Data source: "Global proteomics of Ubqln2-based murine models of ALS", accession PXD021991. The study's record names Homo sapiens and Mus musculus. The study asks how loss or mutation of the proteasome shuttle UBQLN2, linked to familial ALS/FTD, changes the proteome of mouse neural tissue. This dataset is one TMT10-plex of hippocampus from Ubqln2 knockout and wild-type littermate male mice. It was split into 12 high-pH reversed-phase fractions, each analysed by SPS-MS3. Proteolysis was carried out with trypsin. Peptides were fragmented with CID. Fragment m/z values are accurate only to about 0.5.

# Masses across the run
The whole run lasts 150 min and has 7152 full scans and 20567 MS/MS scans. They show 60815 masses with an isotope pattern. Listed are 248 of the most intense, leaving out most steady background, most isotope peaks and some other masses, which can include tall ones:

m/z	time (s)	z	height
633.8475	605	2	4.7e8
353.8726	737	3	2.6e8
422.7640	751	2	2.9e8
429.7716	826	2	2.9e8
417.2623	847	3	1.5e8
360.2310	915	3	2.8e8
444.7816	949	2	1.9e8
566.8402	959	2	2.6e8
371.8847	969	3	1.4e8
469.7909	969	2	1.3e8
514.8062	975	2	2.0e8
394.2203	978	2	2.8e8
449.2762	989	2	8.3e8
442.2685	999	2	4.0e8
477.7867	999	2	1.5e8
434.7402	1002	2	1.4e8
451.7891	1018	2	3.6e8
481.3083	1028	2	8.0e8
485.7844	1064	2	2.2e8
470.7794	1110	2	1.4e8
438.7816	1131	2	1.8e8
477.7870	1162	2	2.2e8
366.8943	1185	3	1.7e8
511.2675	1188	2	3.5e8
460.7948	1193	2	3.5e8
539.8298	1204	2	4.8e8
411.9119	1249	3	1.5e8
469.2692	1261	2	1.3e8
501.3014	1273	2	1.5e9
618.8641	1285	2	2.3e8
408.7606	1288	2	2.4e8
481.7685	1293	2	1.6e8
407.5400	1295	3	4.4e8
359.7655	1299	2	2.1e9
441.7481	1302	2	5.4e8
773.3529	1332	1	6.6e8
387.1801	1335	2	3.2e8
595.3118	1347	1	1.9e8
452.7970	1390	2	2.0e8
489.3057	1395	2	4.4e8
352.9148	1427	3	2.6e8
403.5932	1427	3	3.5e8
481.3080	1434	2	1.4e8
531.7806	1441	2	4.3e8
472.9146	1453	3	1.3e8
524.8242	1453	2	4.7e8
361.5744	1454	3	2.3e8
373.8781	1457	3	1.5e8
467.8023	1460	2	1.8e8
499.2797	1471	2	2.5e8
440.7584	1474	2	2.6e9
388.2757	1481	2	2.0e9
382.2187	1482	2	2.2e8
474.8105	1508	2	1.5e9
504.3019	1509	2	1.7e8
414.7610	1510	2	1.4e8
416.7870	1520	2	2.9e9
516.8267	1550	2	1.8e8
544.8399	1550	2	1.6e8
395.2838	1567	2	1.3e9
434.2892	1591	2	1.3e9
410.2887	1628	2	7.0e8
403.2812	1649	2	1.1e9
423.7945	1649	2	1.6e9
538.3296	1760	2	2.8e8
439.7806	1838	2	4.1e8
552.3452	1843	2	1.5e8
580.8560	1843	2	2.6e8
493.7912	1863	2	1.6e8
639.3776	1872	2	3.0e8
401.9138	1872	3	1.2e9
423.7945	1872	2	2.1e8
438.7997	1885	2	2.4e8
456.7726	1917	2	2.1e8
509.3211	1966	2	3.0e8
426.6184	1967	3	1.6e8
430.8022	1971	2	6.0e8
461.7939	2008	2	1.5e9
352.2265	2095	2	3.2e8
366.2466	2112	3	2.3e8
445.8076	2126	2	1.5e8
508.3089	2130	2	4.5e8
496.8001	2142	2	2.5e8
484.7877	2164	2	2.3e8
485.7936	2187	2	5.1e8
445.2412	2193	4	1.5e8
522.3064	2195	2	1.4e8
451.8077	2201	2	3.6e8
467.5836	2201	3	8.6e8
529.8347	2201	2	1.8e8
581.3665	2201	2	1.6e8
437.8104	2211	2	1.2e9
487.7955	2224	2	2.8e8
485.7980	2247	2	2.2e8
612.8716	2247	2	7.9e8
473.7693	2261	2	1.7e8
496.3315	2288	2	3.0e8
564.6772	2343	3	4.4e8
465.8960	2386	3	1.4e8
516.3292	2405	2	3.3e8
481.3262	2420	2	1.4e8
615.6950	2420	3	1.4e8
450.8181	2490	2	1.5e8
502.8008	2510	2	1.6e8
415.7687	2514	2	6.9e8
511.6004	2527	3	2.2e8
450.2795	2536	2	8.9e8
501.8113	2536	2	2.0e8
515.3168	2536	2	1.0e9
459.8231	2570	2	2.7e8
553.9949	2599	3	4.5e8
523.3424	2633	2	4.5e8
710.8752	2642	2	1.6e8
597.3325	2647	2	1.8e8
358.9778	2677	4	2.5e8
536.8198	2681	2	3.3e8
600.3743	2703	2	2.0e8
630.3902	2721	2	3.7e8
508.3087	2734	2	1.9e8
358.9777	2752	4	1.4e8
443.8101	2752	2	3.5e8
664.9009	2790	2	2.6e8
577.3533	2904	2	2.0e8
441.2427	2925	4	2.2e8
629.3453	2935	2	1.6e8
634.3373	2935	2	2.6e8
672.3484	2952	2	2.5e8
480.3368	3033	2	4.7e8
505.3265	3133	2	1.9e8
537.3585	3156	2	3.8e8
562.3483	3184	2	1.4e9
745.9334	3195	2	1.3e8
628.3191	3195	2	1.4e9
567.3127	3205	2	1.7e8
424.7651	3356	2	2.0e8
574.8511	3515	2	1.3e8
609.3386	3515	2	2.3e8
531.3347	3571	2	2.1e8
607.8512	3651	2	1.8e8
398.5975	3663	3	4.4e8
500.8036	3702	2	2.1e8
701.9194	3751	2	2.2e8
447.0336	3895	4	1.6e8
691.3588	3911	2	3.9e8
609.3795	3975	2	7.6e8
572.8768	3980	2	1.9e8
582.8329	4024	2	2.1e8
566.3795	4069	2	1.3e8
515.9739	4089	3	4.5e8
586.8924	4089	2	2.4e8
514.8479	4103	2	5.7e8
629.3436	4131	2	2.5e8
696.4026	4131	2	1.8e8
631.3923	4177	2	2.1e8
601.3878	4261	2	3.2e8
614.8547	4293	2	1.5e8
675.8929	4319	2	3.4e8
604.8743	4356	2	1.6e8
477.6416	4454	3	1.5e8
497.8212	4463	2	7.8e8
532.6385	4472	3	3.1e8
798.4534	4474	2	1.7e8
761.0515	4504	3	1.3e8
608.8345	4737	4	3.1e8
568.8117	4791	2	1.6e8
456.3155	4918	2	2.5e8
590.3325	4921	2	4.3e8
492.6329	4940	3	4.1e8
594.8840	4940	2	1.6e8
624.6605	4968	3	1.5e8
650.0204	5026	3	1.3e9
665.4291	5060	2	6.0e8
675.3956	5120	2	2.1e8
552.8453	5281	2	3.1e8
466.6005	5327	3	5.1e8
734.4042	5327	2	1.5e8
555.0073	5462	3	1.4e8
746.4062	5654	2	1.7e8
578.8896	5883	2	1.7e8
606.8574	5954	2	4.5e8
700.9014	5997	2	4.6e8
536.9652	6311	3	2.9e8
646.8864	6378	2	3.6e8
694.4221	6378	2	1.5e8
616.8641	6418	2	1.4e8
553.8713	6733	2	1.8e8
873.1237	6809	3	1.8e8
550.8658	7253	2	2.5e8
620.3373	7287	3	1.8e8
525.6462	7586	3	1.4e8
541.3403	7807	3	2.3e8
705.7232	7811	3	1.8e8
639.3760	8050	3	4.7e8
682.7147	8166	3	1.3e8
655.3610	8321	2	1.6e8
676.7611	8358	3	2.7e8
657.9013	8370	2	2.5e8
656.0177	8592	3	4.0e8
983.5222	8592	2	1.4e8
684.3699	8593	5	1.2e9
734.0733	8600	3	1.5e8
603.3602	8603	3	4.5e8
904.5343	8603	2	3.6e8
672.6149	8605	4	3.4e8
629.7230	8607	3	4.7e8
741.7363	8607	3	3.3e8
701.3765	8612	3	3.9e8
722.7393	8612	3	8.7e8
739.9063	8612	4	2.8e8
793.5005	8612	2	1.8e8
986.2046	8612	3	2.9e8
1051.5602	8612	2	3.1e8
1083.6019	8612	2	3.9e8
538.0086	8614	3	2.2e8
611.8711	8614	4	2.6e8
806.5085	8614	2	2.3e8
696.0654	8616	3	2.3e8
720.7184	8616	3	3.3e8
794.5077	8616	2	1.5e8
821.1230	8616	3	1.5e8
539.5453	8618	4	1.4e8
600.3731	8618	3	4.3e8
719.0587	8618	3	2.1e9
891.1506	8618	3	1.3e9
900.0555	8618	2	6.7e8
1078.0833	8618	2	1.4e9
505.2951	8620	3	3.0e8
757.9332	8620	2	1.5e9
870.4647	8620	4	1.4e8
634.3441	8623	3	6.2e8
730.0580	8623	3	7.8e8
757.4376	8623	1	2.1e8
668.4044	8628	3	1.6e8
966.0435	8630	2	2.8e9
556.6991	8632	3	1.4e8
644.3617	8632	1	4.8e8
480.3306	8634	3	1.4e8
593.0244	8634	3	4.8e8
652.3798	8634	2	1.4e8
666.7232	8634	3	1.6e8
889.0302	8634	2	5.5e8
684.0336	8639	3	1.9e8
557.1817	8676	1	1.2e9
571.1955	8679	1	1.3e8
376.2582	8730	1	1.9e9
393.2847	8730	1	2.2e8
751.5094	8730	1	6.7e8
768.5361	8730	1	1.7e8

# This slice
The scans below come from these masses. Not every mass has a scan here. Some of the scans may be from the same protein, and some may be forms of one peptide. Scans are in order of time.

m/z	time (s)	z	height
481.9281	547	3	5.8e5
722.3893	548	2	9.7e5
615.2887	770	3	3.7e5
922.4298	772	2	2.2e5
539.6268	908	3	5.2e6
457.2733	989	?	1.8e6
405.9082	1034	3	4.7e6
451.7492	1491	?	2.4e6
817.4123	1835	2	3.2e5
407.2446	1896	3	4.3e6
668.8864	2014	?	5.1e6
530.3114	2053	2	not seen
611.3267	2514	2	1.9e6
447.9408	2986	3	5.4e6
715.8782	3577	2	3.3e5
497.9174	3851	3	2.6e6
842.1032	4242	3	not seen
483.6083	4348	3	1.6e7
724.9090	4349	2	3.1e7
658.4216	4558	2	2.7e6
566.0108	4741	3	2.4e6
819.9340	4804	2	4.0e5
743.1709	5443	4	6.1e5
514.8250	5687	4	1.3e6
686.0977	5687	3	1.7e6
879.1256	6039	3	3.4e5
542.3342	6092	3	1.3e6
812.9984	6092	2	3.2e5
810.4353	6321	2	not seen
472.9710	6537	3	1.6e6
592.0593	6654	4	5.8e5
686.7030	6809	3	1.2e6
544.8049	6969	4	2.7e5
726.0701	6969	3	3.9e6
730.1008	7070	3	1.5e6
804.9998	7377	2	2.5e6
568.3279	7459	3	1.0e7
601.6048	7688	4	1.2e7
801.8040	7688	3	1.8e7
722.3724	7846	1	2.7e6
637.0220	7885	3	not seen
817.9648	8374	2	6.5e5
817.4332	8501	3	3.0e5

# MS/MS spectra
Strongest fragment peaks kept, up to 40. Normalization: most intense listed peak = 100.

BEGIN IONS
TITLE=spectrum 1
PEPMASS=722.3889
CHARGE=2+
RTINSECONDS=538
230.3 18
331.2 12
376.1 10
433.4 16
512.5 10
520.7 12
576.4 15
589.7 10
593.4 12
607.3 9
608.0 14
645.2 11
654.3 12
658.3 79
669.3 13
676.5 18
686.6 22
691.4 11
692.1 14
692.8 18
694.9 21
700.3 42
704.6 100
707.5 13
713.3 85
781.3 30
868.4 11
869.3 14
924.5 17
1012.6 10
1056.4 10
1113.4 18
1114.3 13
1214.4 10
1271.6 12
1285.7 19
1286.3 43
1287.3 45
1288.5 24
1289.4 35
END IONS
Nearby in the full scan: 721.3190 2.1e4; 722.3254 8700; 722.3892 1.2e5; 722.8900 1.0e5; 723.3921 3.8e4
Marked peaks: 376.1 (y1), 433.4 (y2), 607.3 (y4), 781.3 (y6), 868.4 (y7), 1056.4 (y9), 1113.4 (y10), 331.2 (b1), 576.4 (b4), 924.5 (b8), 676.5 (y5-H2O), 645.2 (b5-H2O), 713.3 (prec-H2O++), 1114.3 (y10 M+1)
Interpretation: [+229.1629]-TGSTSSSSSGK[+229.1629]
ID confidence: very high, 99%

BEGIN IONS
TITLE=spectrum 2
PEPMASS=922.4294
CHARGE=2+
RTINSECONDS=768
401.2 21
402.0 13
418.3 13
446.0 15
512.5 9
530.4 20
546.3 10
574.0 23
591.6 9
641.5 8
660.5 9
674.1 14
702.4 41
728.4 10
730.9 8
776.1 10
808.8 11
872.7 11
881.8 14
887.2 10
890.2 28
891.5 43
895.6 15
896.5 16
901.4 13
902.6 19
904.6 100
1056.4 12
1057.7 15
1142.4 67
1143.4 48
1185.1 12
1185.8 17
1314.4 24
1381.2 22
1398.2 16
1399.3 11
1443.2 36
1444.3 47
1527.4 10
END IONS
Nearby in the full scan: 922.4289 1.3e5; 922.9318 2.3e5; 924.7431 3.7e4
Marked peaks: 401.2 (y3), 1142.4 (y9), 1527.4 (y12), 446.0 (b2), 574.0 (b3), 702.4 (b4), 1056.4 (b7), 1314.4 (b9), 1443.2 (b10), 546.3 (a3), 674.1 (a4), 1143.4 (y9 M+1)
Interpretation: [+229.1629]-SEQQPQEEEEPER
ID confidence: very high, 99%

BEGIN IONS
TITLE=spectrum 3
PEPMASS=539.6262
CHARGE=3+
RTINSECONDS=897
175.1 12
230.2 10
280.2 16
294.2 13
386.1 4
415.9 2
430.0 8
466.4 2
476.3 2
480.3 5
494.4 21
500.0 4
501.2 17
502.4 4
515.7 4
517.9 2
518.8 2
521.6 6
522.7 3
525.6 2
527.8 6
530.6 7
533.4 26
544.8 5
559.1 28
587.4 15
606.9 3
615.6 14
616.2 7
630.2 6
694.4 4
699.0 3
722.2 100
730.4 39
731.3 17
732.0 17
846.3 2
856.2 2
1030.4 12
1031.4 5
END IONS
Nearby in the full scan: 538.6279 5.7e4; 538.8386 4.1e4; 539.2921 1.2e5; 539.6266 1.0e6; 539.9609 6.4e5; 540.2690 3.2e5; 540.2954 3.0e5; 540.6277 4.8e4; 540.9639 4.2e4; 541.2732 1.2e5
Marked peaks: 175.1 (y1), 501.2 (y5), 630.2 (y6), 846.3 (y8), 1030.4 (y10), 515.7 (y10++), 294.2 (b1++), 386.1 (b3++), 494.4 (b5++), 559.1 (b6++), 615.6 (b8++), 722.2 (b10++), 606.9 (b8-H2O++), 587.4 (b1 or b7++), 1031.4 (y10 M+1)
Interpretation: [+229.1629]-K[+229.1629]PSSEEGGPDR
ID confidence: very high, 99%

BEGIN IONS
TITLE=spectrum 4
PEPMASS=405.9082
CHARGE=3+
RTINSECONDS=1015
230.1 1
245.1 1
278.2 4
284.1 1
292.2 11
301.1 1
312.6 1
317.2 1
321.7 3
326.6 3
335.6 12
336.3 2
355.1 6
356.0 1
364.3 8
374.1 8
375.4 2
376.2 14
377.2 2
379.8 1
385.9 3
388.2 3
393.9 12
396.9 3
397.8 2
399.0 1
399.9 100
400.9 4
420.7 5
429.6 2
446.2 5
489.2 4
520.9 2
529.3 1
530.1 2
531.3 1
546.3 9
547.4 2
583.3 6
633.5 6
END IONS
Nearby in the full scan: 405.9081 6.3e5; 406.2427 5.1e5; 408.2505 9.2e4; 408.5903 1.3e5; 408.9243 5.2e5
Marked peaks: 376.2 (y1), 489.2 (y2), 546.3 (y3), 633.5 (y4), 385.9 (y5++), 446.2 (b2), 583.3 (b3), 292.2 (b3++), 335.6 (b4++), 364.3 (b5++), 420.7 (b6++), 326.6 (b4-H2O++), 355.1 (b5-H2O++), 399.9 (prec-H2O+++), 377.2 (y1 M+1), 547.4 (y3 M+1)
Interpretation: [+229.1629]-TDHSGIK[+229.1629]
ID confidence: high, 95%

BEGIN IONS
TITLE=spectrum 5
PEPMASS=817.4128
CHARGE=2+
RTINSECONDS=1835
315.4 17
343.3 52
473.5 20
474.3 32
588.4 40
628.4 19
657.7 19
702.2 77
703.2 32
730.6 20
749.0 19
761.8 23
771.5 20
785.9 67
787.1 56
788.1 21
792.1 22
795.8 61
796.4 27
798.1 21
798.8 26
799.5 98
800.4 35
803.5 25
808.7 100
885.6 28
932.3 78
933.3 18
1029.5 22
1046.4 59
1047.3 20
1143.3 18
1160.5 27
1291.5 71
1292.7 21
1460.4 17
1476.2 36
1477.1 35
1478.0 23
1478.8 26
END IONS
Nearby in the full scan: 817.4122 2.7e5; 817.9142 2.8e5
Marked peaks: 702.2 (y7), 1046.4 (y10), 1160.5 (y11), 1291.5 (y12), 343.3 (b1), 474.3 (b2), 803.5 (b5), 932.3 (b6), 628.4 (y6-NH3), 315.4 (a1), 588.4 (y5 or b3), 1029.5 (b8-NH3 or y10-NH3), 1143.3 (b9 or y11-NH3), 808.7 (prec-H2O++), 703.2 (y7 M+1), 933.3 (b6 M+1), 1047.3 (y10 M+1), 1292.7 (y12 M+1)
Interpretation: [+229.1629]-IMNSQEGGPSTQR
ID confidence: very high, 99%

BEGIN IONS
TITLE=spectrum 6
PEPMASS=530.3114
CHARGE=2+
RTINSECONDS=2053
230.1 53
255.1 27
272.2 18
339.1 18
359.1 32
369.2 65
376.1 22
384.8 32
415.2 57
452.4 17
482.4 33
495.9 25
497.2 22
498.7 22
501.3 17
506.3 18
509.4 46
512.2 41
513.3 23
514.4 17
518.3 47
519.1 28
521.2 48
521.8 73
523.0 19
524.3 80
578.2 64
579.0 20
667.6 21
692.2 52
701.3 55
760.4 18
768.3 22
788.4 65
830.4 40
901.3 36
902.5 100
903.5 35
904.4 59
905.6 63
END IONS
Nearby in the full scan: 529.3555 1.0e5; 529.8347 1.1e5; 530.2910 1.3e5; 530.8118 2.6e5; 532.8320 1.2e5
Marked peaks: 272.2 (y2), 482.4 (y4), 578.2 (b3), 788.4 (b5), 255.1 (y2-NH3), 760.4 (a5), 521.2 (prec-H2O++), 579.0 (b3 M+1)
Interpretation: [+229.1629]-YGQPIPR
ID confidence: high, 90%

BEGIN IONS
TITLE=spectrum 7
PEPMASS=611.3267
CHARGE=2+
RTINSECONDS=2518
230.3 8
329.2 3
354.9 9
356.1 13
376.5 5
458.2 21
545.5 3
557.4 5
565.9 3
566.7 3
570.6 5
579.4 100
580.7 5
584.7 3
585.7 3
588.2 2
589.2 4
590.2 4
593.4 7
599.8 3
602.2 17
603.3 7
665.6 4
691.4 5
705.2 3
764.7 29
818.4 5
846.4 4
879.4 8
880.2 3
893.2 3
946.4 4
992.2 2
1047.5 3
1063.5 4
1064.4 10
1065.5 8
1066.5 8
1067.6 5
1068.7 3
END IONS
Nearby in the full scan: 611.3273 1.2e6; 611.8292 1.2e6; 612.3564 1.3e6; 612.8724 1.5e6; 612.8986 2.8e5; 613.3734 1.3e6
Marked peaks: 764.7 (y6), 879.4 (y7), 458.2 (b2), 705.2 (b4), 818.4 (b5), 946.4 (b6), 1047.5 (b7), 602.2 (prec-H2O++)
Interpretation: [+229.1629]-IDSC[+57.0215]LQTR
ID confidence: high, 95%

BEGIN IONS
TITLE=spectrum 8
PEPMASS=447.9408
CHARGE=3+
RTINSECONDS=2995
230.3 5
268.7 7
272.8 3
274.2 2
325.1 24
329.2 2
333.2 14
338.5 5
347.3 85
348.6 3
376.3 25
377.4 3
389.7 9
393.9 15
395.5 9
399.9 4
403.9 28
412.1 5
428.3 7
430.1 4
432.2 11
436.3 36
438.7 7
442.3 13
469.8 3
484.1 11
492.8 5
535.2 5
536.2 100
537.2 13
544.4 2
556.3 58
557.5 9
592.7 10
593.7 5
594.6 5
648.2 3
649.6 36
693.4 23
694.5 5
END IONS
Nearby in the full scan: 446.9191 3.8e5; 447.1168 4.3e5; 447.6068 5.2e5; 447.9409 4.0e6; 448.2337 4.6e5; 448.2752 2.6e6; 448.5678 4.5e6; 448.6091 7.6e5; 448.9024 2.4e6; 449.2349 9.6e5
Marked peaks: 376.3 (y1), 536.2 (y2), 268.7 (y2++), 325.1 (y3++), 393.9 (y4++), 329.2 (b1), 428.3 (b2), 556.3 (b3), 693.4 (b4), 347.3 (b4++), 403.9 (b5++), 484.1 (b6++), 442.3 (prec-H2O+++), 377.4 (y1 M+1), 537.2 (y2 M+1), 557.5 (b3 M+1), 694.5 (b4 M+1)
Interpretation: [+229.1629]-VVQHLC[+57.0215]K[+229.1629]
ID confidence: very high, 99%

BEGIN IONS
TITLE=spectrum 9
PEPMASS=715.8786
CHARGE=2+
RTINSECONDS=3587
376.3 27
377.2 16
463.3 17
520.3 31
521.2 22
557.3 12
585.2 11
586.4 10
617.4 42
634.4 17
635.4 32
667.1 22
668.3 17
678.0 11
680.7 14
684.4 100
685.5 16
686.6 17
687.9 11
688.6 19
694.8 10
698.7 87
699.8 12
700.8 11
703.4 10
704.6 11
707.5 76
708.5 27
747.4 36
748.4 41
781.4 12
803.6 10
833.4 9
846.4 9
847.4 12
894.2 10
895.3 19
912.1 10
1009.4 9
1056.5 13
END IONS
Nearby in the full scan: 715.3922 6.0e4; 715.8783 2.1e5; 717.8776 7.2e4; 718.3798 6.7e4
Marked peaks: 376.3 (y1), 463.3 (y2), 520.3 (y3), 634.4 (y4), 747.4 (y5), 585.2 (b5), 684.4 (b6), 617.4 (y4-NH3), 685.5 (b6 M+1)
Interpretation: SGNYYVLNGSK[+229.1629]
ID confidence: very high, 99%

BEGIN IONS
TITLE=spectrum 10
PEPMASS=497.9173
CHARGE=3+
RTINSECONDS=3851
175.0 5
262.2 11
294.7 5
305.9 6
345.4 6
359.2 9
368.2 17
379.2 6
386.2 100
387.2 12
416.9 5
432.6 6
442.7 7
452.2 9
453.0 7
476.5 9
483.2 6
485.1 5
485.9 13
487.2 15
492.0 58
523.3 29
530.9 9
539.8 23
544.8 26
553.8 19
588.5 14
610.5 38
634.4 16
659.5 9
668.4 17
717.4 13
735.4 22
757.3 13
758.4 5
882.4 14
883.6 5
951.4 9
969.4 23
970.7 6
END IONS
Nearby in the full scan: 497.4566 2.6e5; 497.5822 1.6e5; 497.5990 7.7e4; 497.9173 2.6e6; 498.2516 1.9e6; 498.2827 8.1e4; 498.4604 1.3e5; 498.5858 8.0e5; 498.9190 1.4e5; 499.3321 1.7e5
Marked peaks: 175.0 (y1), 386.2 (y3), 523.3 (y4), 262.2 (y4++), 610.5 (y5), 305.9 (y5++), 757.3 (y6), 379.2 (y6++), 487.2 (b2), 634.4 (b3), 735.4 (b4), 882.4 (b5), 969.4 (b6), 553.8 (b7++), 659.5 (b9++), 717.4 (b4-H2O), 432.6 (b5-H2O++), 544.8 (b7-H2O++), 368.2 (y3-H2O or b4++), 492.0 (prec-H2O+++), 387.2 (y3 M+1), 758.4 (y6 M+1)
Interpretation: [+229.1629]-PC[+57.0215]FTFSHPNR
ID confidence: very high, 99%

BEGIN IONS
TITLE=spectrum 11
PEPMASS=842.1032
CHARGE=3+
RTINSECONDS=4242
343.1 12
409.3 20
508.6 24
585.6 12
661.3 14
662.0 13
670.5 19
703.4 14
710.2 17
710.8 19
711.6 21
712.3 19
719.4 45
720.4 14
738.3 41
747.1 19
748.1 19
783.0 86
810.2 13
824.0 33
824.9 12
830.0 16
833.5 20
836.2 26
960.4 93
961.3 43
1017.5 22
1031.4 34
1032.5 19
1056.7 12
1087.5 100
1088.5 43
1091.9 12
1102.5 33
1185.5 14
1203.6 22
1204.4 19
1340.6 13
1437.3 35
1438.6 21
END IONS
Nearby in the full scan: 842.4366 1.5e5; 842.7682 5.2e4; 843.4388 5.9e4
Marked peaks: 343.1 (y3), 960.4 (y9), 1031.4 (y10), 1102.5 (y11), 1203.6 (y12), 1340.6 (y13), 719.4 (y14++), 670.5 (b6), 409.3 (b7++), 1087.5 (b10), 661.3 (b12++), 783.0 (b15++), 1091.9 (b21++), 1185.5 (y12-H2O), 738.3 (b14-H2O++), 710.8 (y14-NH3++ or y14-H2O++), 836.2 (prec-H2O+++), 961.3 (y9 M+1), 1032.5 (y10 M+1), 1088.5 (b10 M+1)
Interpretation: [+229.1629]-TGPAGGFQAAPHTAAPYSQAAPAR
ID confidence: high, 90%

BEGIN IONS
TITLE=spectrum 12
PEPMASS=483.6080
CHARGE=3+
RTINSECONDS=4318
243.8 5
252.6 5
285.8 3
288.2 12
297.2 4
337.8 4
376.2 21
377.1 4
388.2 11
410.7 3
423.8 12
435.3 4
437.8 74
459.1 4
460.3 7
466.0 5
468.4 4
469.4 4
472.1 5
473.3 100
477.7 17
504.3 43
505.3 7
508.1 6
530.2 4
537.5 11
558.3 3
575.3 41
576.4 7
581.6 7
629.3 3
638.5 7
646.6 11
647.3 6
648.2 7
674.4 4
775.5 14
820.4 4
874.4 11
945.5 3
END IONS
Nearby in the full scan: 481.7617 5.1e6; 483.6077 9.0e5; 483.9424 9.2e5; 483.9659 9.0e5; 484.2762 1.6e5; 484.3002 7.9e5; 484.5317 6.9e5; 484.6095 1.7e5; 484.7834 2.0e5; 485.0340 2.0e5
Marked peaks: 376.2 (y1), 504.3 (y2), 252.6 (y2++), 575.3 (y3), 288.2 (y3++), 674.4 (y4), 337.8 (y4++), 647.3 (b3), 775.5 (b4), 388.2 (b4++), 874.4 (b5), 437.8 (b5++), 945.5 (b6), 473.3 (b6++), 537.5 (b7++), 558.3 (y3-NH3), 629.3 (b3-H2O), 477.7 (prec-H2O+++), 377.1 (y1 M+1), 505.3 (y2 M+1), 576.4 (y3 M+1)
Interpretation: [+229.1629]-AWC[+57.0215]QVAQK[+229.1629]
ID confidence: high, 85%

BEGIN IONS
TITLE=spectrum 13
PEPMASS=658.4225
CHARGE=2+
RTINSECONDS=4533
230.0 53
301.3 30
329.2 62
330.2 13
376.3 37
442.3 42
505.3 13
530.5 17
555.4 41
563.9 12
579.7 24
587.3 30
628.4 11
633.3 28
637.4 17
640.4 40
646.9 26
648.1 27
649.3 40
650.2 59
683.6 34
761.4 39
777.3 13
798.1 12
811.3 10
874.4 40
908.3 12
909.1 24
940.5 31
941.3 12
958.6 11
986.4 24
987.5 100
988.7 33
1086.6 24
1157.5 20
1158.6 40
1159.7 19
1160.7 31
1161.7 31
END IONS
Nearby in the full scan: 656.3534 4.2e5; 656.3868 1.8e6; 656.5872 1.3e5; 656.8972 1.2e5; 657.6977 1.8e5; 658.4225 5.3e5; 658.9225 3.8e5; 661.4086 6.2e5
Marked peaks: 376.3 (y1), 505.3 (y2), 633.3 (y3), 761.4 (y4), 874.4 (y5), 987.5 (y6), 329.2 (b1), 442.3 (b2), 555.4 (b3), 683.6 (b4), 811.3 (b5), 940.5 (b6), 301.3 (a1), 649.3 (prec-H2O++), 650.2 (prec-NH3++), 941.3 (b6 M+1)
Interpretation: [+229.1629]-VLLQQEK[+229.1629]
ID confidence: very high, 99%

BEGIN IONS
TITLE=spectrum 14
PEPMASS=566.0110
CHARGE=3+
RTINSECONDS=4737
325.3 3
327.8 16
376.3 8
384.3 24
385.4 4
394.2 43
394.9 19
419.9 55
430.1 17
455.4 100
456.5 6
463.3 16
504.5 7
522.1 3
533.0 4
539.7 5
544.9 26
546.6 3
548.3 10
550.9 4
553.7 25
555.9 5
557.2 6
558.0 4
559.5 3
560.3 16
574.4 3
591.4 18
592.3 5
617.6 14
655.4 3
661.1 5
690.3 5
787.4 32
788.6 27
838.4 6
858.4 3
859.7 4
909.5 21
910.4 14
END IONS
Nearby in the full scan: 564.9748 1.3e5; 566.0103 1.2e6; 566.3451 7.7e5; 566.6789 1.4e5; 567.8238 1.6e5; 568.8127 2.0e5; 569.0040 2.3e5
Marked peaks: 376.3 (y1), 463.3 (y2), 591.4 (y3), 787.4 (y5), 858.4 (y6), 522.1 (y8++), 327.8 (b4++), 384.3 (b5++), 838.4 (b6), 419.9 (b6++), 909.5 (b7), 455.4 (b7++), 553.7 (b9++), 617.6 (b10++), 661.1 (b11++), 574.4 (y3-NH3), 394.2 (y9+++ or y5++), 430.1 (y6++ or b2), 560.3 (prec-H2O+++), 592.3 (y3 M+1), 910.4 (b7 M+1)
Interpretation: [+229.1629]-SLSHLAAPVQSK[+229.1629]
ID confidence: very high, 99%

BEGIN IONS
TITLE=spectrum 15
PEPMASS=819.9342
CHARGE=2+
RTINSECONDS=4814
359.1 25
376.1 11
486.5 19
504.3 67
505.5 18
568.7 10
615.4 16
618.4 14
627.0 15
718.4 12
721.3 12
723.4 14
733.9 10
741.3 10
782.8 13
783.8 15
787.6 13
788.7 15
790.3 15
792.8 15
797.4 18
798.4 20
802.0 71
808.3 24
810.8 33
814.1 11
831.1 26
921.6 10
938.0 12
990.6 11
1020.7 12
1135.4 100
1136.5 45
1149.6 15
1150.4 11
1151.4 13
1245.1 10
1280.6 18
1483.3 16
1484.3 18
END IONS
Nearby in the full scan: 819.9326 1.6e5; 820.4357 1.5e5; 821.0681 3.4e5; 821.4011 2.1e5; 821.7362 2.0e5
Marked peaks: 376.1 (y1), 504.3 (y2), 718.4 (y4), 1149.6 (y8), 1280.6 (y9), 359.1 (b1), 721.3 (b4), 808.3 (b5), 1135.4 (b8), 790.3 (b5-H2O), 810.8 (prec-H2O++), 505.5 (y2 M+1), 1136.5 (b8 M+1)
Interpretation: [+229.1629]-EMAC[+57.0215]SIVDQK[+229.1629]
ID confidence: very high, 99%

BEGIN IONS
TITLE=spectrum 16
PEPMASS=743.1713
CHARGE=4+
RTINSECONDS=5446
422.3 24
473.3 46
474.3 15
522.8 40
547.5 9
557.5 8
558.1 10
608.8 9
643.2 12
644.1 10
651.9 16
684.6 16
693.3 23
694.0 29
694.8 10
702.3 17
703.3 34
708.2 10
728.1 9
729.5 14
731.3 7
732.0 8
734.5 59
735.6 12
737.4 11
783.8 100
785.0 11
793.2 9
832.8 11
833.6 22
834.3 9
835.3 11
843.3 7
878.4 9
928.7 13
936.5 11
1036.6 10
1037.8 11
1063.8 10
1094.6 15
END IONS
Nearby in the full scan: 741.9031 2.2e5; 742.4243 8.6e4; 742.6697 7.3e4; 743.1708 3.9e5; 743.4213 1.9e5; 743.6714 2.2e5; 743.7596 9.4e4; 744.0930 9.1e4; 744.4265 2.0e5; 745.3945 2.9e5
Marked peaks: 473.3 (y2), 783.8 (y10++), 522.8 (y10+++), 834.3 (y11++), 1063.8 (y16++), 843.3 (b5), 422.3 (b5++), 558.1 (b8++), 651.9 (b10++), 702.3 (b11++), 835.3 (b14++), 474.3 (y2 M+1)
Interpretation: [+229.1629]-RQTLDASLTSTPPAEK[+229.1629]PEDPK[+229.1629] with an M+1 precursor
ID confidence: very high, 99%

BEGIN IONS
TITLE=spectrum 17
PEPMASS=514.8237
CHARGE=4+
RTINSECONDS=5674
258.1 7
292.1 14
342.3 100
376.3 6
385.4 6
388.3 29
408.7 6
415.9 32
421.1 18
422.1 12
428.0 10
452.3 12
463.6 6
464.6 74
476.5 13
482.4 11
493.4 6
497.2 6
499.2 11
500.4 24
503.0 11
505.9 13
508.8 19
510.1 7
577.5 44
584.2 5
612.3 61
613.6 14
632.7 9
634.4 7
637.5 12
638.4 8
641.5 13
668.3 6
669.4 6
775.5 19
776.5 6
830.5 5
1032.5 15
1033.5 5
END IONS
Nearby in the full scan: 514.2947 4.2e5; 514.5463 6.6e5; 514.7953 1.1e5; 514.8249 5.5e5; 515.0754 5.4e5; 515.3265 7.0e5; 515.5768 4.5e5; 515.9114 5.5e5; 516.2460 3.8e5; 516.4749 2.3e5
Marked peaks: 376.3 (y1), 830.5 (y3), 415.9 (y3++), 464.6 (y4++), 577.5 (y6++), 385.4 (y6+++), 641.5 (y7++), 428.0 (y7+++), 482.4 (y8+++), 499.2 (b3), 612.3 (b4), 775.5 (b5), 388.3 (b5++), 452.3 (b6++), 1032.5 (b7), 613.6 (b9++), 776.5 (b5 M+1), 1033.5 (b7 M+1)
Interpretation: [+229.1629]-AVVIYQEPPPK[+229.1629]K[+229.1629]
ID confidence: very high, 99%

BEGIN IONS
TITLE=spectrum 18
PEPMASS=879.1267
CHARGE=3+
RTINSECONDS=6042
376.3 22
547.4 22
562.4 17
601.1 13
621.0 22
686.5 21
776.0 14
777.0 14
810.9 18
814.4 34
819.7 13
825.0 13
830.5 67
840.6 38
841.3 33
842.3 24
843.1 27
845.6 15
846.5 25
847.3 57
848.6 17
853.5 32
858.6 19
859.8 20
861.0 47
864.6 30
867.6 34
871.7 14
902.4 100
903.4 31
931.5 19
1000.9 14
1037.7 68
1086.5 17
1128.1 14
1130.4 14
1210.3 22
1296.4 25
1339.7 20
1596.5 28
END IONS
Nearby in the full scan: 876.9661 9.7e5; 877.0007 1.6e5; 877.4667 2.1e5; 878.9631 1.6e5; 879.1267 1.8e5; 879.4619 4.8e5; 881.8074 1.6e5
Marked peaks: 562.4 (y5), 902.4 (y9), 1296.4 (y13), 686.5 (b4), 814.4 (b5), 871.7 (b6), 621.0 (b9++), 1339.7 (b10), 867.6 (b14++), 1037.7 (b18++), 853.5 (b6-H2O), 858.6 (b14-H2O++), 1128.1 (b20-H2O++), 903.4 (y9 M+1)
Interpretation: [+229.1629]-LTLEQGQQLVAEGHPGAN[+0.9840]QASTR
ID confidence: high, 90%

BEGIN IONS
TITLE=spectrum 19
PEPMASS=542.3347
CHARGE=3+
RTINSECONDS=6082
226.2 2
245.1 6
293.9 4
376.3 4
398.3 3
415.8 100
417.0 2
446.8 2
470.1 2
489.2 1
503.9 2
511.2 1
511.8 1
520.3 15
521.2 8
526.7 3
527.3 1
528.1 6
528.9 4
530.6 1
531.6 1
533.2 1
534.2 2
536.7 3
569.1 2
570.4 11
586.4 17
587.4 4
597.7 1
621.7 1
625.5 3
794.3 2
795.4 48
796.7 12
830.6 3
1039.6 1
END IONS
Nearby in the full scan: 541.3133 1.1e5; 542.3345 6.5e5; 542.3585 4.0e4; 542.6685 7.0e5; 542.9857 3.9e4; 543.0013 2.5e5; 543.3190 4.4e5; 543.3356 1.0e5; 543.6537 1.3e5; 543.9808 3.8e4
Marked peaks: 376.3 (y1), 245.1 (y2++), 586.4 (y3), 293.9 (y3++), 830.6 (y5), 415.8 (y5++), 570.4 (b3), 795.4 (b5), 398.3 (b5++), 446.8 (b6++), 1039.6 (b7), 520.3 (b7++), 587.4 (y3 M+1)
Interpretation: [+229.1629]-QVLPQPM[+15.9949]PIK[+229.1629]
ID confidence: very high, 99%

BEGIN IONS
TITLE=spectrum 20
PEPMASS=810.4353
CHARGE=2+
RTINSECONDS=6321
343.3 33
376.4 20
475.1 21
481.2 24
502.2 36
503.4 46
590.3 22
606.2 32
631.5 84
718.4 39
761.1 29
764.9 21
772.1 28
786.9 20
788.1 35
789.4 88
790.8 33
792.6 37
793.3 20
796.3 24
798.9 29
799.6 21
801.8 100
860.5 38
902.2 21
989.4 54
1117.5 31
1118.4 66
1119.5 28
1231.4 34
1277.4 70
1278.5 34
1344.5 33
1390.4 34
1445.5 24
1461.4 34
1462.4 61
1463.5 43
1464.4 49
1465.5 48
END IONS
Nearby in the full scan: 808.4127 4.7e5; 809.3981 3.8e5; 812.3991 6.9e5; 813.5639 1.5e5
Marked peaks: 502.2 (y4), 631.5 (y5), 902.2 (y8), 1117.5 (y10), 1277.4 (y11), 343.3 (b1), 503.4 (b2), 590.3 (b3), 718.4 (b4), 789.4 (b5), 860.5 (b6), 989.4 (b7), 1118.4 (b8), 1231.4 (b9), 1344.5 (b10), 1445.5 (b11), 475.1 (a2), 1119.5 (b8 M+1), 1278.5 (y11 M+1)
Interpretation: [+229.1629]-LC[+57.0215]SQAAEELITR
ID confidence: very high, 99%

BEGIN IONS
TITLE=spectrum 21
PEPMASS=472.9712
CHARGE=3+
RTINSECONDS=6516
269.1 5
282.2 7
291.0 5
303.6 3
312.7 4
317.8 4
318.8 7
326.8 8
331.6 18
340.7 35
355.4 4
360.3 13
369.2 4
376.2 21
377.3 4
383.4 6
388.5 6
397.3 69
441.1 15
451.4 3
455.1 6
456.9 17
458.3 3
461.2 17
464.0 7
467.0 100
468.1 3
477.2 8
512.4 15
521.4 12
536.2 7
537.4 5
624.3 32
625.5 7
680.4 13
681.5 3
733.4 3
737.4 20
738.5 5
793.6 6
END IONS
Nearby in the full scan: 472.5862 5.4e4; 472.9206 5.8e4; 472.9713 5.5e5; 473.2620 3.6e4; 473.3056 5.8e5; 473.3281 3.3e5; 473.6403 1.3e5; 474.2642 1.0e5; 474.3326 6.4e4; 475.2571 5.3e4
Marked peaks: 376.2 (y1), 477.2 (y2), 624.3 (y3), 312.7 (y3++), 737.4 (y4), 369.2 (y4++), 680.4 (b4), 340.7 (b4++), 397.3 (b5++), 521.4 (b7++), 360.3 (y4-H2O++), 331.6 (b4-H2O++), 512.4 (b7-H2O++), 467.0 (prec-H2O+++), 377.3 (y1 M+1), 625.5 (y3 M+1), 681.5 (b4 M+1), 738.5 (y4 M+1)
Interpretation: [+229.1629]-LHTVLFTK[+229.1629]
ID confidence: very high, 99%

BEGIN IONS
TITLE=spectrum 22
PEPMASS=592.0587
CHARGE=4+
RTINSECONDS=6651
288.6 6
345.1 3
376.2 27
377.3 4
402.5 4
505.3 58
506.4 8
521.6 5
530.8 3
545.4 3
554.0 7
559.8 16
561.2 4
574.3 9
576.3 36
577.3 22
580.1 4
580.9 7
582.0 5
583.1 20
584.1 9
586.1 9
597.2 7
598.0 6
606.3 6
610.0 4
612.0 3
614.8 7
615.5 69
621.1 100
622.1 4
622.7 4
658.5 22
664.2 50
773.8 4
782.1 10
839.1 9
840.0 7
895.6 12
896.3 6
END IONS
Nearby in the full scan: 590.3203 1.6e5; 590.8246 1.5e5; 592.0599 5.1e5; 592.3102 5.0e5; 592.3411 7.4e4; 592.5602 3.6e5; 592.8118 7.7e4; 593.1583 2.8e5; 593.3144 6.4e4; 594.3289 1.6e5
Marked peaks: 376.2 (y1), 505.3 (y2), 576.3 (y3), 782.1 (b11++), 839.1 (b12++), 895.6 (b13++), 615.5 (b8++ or y14-H2O+++), 377.3 (y1 M+1), 506.4 (y2 M+1)
Interpretation: [+229.1629]-C[+57.0215]NAHYNLQNAFNLAEK[+229.1629]
ID confidence: very high, 99%

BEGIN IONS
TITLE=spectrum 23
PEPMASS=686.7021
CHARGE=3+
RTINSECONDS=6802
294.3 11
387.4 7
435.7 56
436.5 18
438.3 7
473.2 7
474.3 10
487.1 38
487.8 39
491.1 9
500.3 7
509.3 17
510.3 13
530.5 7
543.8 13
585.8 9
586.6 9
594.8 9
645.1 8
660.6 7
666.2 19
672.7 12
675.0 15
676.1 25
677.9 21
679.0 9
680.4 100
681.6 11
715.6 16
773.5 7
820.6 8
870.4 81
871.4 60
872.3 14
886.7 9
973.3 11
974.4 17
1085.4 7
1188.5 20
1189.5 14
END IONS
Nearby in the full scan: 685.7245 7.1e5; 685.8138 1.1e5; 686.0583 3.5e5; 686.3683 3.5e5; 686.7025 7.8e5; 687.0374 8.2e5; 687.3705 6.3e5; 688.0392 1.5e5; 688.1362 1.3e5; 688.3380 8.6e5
Marked peaks: 500.3 (y4), 294.3 (y5++), 773.5 (y7), 870.4 (y8), 435.7 (y8++), 1085.4 (y10), 543.8 (y10++), 973.3 (b7), 487.1 (b7++), 1188.5 (b9), 594.8 (b9++), 585.8 (b9-H2O++), 1189.5 (b9 M+1)
Interpretation: [+229.1629]-AM[+15.9949]TMPPVSQPEGSIVLR
ID confidence: low, 50%
Runners-up: [+229.1629]-AMTM[+15.9949]PPVSQPEGSIVLR - very low, 35%

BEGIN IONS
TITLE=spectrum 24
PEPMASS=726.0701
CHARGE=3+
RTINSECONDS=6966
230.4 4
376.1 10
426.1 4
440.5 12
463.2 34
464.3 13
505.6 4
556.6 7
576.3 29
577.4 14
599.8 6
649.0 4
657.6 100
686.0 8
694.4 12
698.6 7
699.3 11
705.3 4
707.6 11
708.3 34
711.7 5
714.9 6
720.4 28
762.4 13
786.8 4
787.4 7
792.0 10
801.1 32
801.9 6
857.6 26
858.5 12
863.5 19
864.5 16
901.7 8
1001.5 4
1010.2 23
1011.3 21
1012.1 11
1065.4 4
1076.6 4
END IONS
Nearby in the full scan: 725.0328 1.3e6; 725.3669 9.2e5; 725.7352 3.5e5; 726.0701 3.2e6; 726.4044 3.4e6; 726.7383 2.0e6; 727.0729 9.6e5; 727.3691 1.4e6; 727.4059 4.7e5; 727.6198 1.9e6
Marked peaks: 463.2 (y2), 576.3 (y3), 762.4 (y4), 863.5 (y5), 1065.4 (y7), 440.5 (b3++), 599.8 (b6++), 657.6 (b7++), 708.3 (b8++), 801.1 (b9++), 857.6 (b10++), 792.0 (b9-H2O++), 376.1 (y1 or b2++), 699.3 (b8-NH3++ or b8-H2O++), 464.3 (y2 M+1), 577.4 (y3 M+1)
Interpretation: [+229.1629]-K[+229.1629]YEMTSDTWLSK[+229.1629]
ID confidence: very high, 99%

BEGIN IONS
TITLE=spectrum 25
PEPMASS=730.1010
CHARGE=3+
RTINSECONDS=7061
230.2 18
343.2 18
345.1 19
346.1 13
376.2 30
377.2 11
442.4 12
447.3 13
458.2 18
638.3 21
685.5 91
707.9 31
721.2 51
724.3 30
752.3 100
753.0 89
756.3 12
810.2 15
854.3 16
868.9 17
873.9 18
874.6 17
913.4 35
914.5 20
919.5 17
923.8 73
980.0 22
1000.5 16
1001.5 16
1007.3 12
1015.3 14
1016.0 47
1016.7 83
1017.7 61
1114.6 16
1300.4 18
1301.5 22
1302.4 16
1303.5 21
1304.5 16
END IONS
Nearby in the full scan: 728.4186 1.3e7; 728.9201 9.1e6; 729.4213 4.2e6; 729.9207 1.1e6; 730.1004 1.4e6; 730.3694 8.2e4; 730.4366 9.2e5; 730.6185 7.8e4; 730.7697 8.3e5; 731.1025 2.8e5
Marked peaks: 376.2 (y1), 447.3 (y2), 913.4 (y7), 752.3 (y12++), 810.2 (y13++), 873.9 (y14++), 923.8 (y15++), 343.2 (b1), 442.4 (b2), 685.5 (b4), 756.3 (b5), 919.5 (b6), 638.3 (b9++), 724.3 (prec-H2O+++), 914.5 (y7 M+1)
Interpretation: [+229.1629]-LVQDAYLSRPGQALAK[+229.1629]
ID confidence: very high, 99%

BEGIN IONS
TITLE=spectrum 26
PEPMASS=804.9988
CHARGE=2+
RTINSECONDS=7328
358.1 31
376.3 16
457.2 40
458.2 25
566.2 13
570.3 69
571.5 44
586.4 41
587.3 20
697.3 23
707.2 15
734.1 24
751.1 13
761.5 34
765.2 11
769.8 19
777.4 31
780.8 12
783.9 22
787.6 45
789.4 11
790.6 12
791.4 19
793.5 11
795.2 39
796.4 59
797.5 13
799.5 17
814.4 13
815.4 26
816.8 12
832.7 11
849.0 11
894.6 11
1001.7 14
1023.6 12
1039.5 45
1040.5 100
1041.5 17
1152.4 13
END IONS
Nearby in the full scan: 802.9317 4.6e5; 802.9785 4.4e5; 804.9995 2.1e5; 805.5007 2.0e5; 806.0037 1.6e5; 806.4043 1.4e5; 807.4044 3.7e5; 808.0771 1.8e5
Relative to scan 19, this peptide measures about 16.00 Da lighter. Shared peaks include scan 19's b3, y1 and y3. Shifted by that mass: that scan's b7 to 1023.6, y5 to 814.4.
Marked peaks: 376.3 (y1), 586.4 (y3), 814.4 (y5), 1039.5 (y7), 1152.4 (y8), 358.1 (b1), 457.2 (b2), 570.3 (b3), 1023.6 (b7), 777.4 (b5-H2O), 587.3 (y3 M+1)
Interpretation: [+229.1629]-QVLPQPMPIK[+229.1629]
ID confidence: very high, 99%

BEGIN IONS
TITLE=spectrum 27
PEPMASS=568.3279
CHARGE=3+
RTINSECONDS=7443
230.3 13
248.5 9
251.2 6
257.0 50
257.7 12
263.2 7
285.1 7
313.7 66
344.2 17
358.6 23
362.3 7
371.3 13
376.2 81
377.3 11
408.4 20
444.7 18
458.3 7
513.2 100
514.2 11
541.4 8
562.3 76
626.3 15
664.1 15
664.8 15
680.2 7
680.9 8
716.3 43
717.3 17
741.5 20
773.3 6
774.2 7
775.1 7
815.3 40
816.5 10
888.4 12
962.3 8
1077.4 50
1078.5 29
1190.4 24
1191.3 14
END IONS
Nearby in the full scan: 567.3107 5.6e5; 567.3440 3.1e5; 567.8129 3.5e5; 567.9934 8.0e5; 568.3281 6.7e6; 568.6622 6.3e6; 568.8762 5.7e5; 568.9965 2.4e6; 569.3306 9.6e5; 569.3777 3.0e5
Marked peaks: 376.2 (y1), 513.2 (y2), 257.0 (y2++), 626.3 (y3), 313.7 (y3++), 741.5 (y4), 371.3 (y4++), 888.4 (y5), 444.7 (y5++), 680.2 (y9++), 344.2 (b1), 285.1 (b3++), 716.3 (b4), 358.6 (b4++), 815.3 (b5), 408.4 (b5++), 962.3 (b6), 1077.4 (b7), 664.8 (b9++), 562.3 (prec-H2O+++), 377.3 (y1 M+1), 514.2 (y2 M+1), 717.3 (b4 M+1), 816.5 (b5 M+1), 1078.5 (b7 M+1)
Interpretation: [+229.1629]-NPQFVFDIHK[+229.1629]
ID confidence: very high, 99%

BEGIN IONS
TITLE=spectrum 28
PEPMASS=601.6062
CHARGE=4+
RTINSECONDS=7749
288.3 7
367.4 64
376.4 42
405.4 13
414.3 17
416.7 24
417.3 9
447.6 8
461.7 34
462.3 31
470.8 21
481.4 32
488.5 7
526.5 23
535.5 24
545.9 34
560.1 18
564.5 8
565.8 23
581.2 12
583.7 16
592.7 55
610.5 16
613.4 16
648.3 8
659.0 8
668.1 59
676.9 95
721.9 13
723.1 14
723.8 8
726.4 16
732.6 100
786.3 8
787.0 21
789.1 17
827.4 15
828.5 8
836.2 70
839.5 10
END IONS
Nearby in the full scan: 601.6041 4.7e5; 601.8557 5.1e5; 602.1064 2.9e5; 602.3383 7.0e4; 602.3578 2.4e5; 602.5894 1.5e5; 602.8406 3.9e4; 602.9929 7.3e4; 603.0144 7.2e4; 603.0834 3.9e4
Marked peaks: 376.4 (y1), 367.4 (y2++), 481.4 (y4++), 545.9 (y5++), 610.5 (y6++), 668.1 (y7++), 732.6 (y8++), 488.5 (y8+++), 789.1 (y9++), 839.5 (y10++), 560.1 (y10+++), 613.4 (b4), 726.4 (b5), 827.4 (b6), 470.8 (b7++), 535.5 (b8++), 592.7 (b9++), 721.9 (b11++), 786.3 (b12++), 836.2 (b13++), 659.0 (y7-H2O++), 461.7 (b7-H2O++), 648.3 (b10-H2O++), 526.5 (b8-H2O++ or y9+++), 828.5 (b6 M+1)
Interpretation: [+229.1629]-QLAALTLEDEEEVK[+229.1629]K[+229.1629]
ID confidence: very high, 99%

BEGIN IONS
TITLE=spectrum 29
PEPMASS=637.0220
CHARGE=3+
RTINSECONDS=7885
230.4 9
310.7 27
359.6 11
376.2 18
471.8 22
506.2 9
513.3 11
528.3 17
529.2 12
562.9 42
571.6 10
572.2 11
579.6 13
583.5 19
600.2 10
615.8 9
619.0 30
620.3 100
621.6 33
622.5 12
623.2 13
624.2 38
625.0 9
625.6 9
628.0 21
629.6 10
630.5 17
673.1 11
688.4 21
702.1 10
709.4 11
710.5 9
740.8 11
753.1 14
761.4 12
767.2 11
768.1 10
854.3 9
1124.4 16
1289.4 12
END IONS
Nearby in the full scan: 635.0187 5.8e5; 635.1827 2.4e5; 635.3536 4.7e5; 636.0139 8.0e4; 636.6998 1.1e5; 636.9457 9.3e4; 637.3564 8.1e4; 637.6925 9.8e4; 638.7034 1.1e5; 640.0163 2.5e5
Marked peaks: 376.2 (y1), 620.3 (y3), 310.7 (y3++), 854.3 (y5), 628.0 (y9++), 471.8 (b8++), 528.3 (b9++), 572.2 (b10++), 1289.4 (b11), 506.2 (y2-NH3), 619.0 (y9-H2O++), 562.9 (b10-H2O++), 767.2 (y4 or b13++)
Interpretation: [+229.1629]-LPASGATDISFPM[+15.9949]K[+229.1629]
ID confidence: high, 90%

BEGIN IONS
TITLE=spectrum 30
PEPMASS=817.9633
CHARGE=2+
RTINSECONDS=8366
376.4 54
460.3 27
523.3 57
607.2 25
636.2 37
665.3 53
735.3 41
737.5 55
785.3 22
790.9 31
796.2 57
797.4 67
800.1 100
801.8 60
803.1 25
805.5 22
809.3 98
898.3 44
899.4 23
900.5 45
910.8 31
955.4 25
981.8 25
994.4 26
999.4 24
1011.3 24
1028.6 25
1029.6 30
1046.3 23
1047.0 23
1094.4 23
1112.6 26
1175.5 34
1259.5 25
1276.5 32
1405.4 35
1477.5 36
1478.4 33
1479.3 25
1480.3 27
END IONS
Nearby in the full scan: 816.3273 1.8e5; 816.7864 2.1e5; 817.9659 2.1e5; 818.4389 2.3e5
Marked peaks: 376.4 (y1), 523.3 (y2), 636.2 (y3), 737.5 (y4), 900.5 (y5), 1028.6 (y6), 1175.5 (y7), 1276.5 (y8), 460.3 (b2), 607.2 (b3), 735.3 (b4), 898.3 (b5), 999.4 (b6), 1112.6 (b7), 1259.5 (b8), 1094.4 (b7-H2O), 809.3 (prec-H2O++), 899.4 (b5 M+1)
Interpretation: [+229.1629]-ETFQYTLFK[+229.1629]
ID confidence: very high, 99%

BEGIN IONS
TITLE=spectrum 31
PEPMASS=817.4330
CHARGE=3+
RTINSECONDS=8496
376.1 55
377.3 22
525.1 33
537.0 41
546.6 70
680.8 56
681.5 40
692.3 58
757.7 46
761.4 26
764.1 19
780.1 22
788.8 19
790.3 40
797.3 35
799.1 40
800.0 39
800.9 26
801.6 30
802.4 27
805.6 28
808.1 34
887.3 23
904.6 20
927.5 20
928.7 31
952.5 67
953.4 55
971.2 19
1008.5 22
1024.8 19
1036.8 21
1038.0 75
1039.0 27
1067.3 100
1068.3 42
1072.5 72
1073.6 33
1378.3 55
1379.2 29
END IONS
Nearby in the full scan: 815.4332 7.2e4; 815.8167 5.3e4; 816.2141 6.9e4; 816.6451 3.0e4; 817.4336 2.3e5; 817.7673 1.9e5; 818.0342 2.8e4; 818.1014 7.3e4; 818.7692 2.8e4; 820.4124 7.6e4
Marked peaks: 376.1 (y1), 1072.5 (y8), 692.3 (y11++), 757.7 (y12++), 808.1 (y13++), 1067.3 (b7), 1038.0 (b17++), 680.8 (b10-H2O++), 1068.3 (b7 M+1), 1073.6 (y8 M+1)
Interpretation: [+229.1629]-WSNM[+15.9949]ATMPTLPETQAGIK[+229.1629]
ID confidence: moderate, 75%
Runners-up: [+229.1629]-WSNMATM[+15.9949]PTLPETQAGIK[+229.1629] - very low, 15%

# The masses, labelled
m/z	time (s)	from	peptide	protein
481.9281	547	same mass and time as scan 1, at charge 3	[+229.1629]-TGSTSSSSSGK[+229.1629]	Eml1
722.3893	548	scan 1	[+229.1629]-TGSTSSSSSGK[+229.1629]	Eml1
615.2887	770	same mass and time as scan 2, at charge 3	[+229.1629]-SEQQPQEEEEPER	Ralbp1
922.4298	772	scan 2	[+229.1629]-SEQQPQEEEEPER	Ralbp1
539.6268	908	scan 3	[+229.1629]-K[+229.1629]PSSEEGGPDR	Rims1
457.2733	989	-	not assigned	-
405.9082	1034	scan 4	[+229.1629]-TDHSGIK[+229.1629]	Prex1
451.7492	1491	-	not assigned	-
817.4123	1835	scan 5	[+229.1629]-IMNSQEGGPSTQR	Evl
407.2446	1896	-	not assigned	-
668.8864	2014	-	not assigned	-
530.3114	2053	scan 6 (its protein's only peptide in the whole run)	[+229.1629]-YGQPIPR	Tph2 (rests on one peptide)
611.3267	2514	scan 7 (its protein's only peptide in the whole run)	[+229.1629]-IDSC[+57.0215]LQTR	Rapgefl1 (rests on one peptide)
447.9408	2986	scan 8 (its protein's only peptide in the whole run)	[+229.1629]-VVQHLC[+57.0215]K[+229.1629]	Them6 (rests on one peptide)
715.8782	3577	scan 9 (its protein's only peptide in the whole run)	SGNYYVLNGSK[+229.1629]	Acadsb (rests on one peptide)
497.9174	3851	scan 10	[+229.1629]-PC[+57.0215]FTFSHPNR	Prmt5
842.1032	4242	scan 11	[+229.1629]-TGPAGGFQAAPHTAAPYSQAAPAR	Rph3a
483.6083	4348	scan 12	[+229.1629]-AWC[+57.0215]QVAQK[+229.1629]	-
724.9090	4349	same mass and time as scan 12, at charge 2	[+229.1629]-AWC[+57.0215]QVAQK[+229.1629]	-
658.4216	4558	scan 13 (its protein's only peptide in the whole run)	[+229.1629]-VLLQQEK[+229.1629]	Pnpla8 (rests on one peptide)
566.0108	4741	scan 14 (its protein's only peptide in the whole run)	[+229.1629]-SLSHLAAPVQSK[+229.1629]	Golga2 (rests on one peptide)
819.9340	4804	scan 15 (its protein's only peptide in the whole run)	[+229.1629]-EMAC[+57.0215]SIVDQK[+229.1629]	Prkd1 (rests on one peptide)
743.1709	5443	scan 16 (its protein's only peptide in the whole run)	[+229.1629]-RQTLDASLTSTPPAEK[+229.1629]PEDPK[+229.1629] with an M+1 precursor	Abcb8 (rests on one peptide)
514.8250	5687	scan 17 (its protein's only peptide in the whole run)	[+229.1629]-AVVIYQEPPPK[+229.1629]K[+229.1629]	Acsbg1 (rests on one peptide)
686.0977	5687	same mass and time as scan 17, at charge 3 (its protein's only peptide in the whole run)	[+229.1629]-AVVIYQEPPPK[+229.1629]K[+229.1629]	Acsbg1 (rests on one peptide)
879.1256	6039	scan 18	[+229.1629]-LTLEQGQQLVAEGHPGAN[+0.9840]QASTR	Sptbn2
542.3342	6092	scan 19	[+229.1629]-QVLPQPM[+15.9949]PIK[+229.1629]	Rph3a
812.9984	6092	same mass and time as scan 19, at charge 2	[+229.1629]-QVLPQPM[+15.9949]PIK[+229.1629]	Rph3a
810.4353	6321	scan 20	[+229.1629]-LC[+57.0215]SQAAEELITR	Dgkh
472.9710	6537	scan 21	[+229.1629]-LHTVLFTK[+229.1629]	Prex1
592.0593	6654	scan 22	[+229.1629]-C[+57.0215]NAHYNLQNAFNLAEK[+229.1629]	Sptbn2
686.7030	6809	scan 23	[+229.1629]-AM[+15.9949]TMPPVSQPEGSIVLR (site uncertain)	Sptbn2
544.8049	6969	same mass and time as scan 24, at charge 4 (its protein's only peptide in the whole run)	[+229.1629]-K[+229.1629]YEMTSDTWLSK[+229.1629]	Dpp10 (rests on one peptide)
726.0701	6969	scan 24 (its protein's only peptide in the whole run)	[+229.1629]-K[+229.1629]YEMTSDTWLSK[+229.1629]	Dpp10 (rests on one peptide)
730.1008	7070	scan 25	[+229.1629]-LVQDAYLSRPGQALAK[+229.1629]	Plxna1
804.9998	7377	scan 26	[+229.1629]-QVLPQPMPIK[+229.1629]	Rph3a
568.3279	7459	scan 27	[+229.1629]-NPQFVFDIHK[+229.1629]	Plxna1 (or a close relative)
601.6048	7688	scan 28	[+229.1629]-QLAALTLEDEEEVK[+229.1629]K[+229.1629]	Plcb1
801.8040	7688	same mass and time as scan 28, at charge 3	[+229.1629]-QLAALTLEDEEEVK[+229.1629]K[+229.1629]	Plcb1
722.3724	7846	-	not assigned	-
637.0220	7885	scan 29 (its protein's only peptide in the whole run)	[+229.1629]-LPASGATDISFPM[+15.9949]K[+229.1629]	Adgrb1 (rests on one peptide)
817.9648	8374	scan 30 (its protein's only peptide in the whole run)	[+229.1629]-ETFQYTLFK[+229.1629]	Prmt9 (rests on one peptide)
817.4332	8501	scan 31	[+229.1629]-WSNM[+15.9949]ATMPTLPETQAGIK[+229.1629] (site uncertain)	Ralbp1

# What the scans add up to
- Scans 2 and 31: 2 peptides of RalA-binding protein 1 (Ralbp1, Q62172). These scans cover residues 382-399 and 601-613 of its 648 residues.
- Scans 4 and 21: 2 peptides of Phosphatidylinositol 3,4,5-trisphosphate-dependent Rac exchanger 1 protein (Prex1, Q69ZK0). These scans cover residues 1130-1136 and 1454-1461 of its 1650 residues.
- Scans 11, 19 and 26: 2 peptides of Rabphilin-3A (Rph3a, P47708). These scans cover residues 161-170 and 334-357 of its 681 residues.
- Scans 18, 22 and 23: 3 peptides of Spectrin beta chain (Sptbn2, Q68FG2). These scans cover residues 231-246, 699-721 and 2352-2368 of its 2388 residues.
- Scans 25 and 27: 2 peptides of Plexin-A1 (Plxna1, P70206). These scans cover residues 309-324 and 1754-1763 of its 1894 residues. 1 of the peptides could also come from a close relative.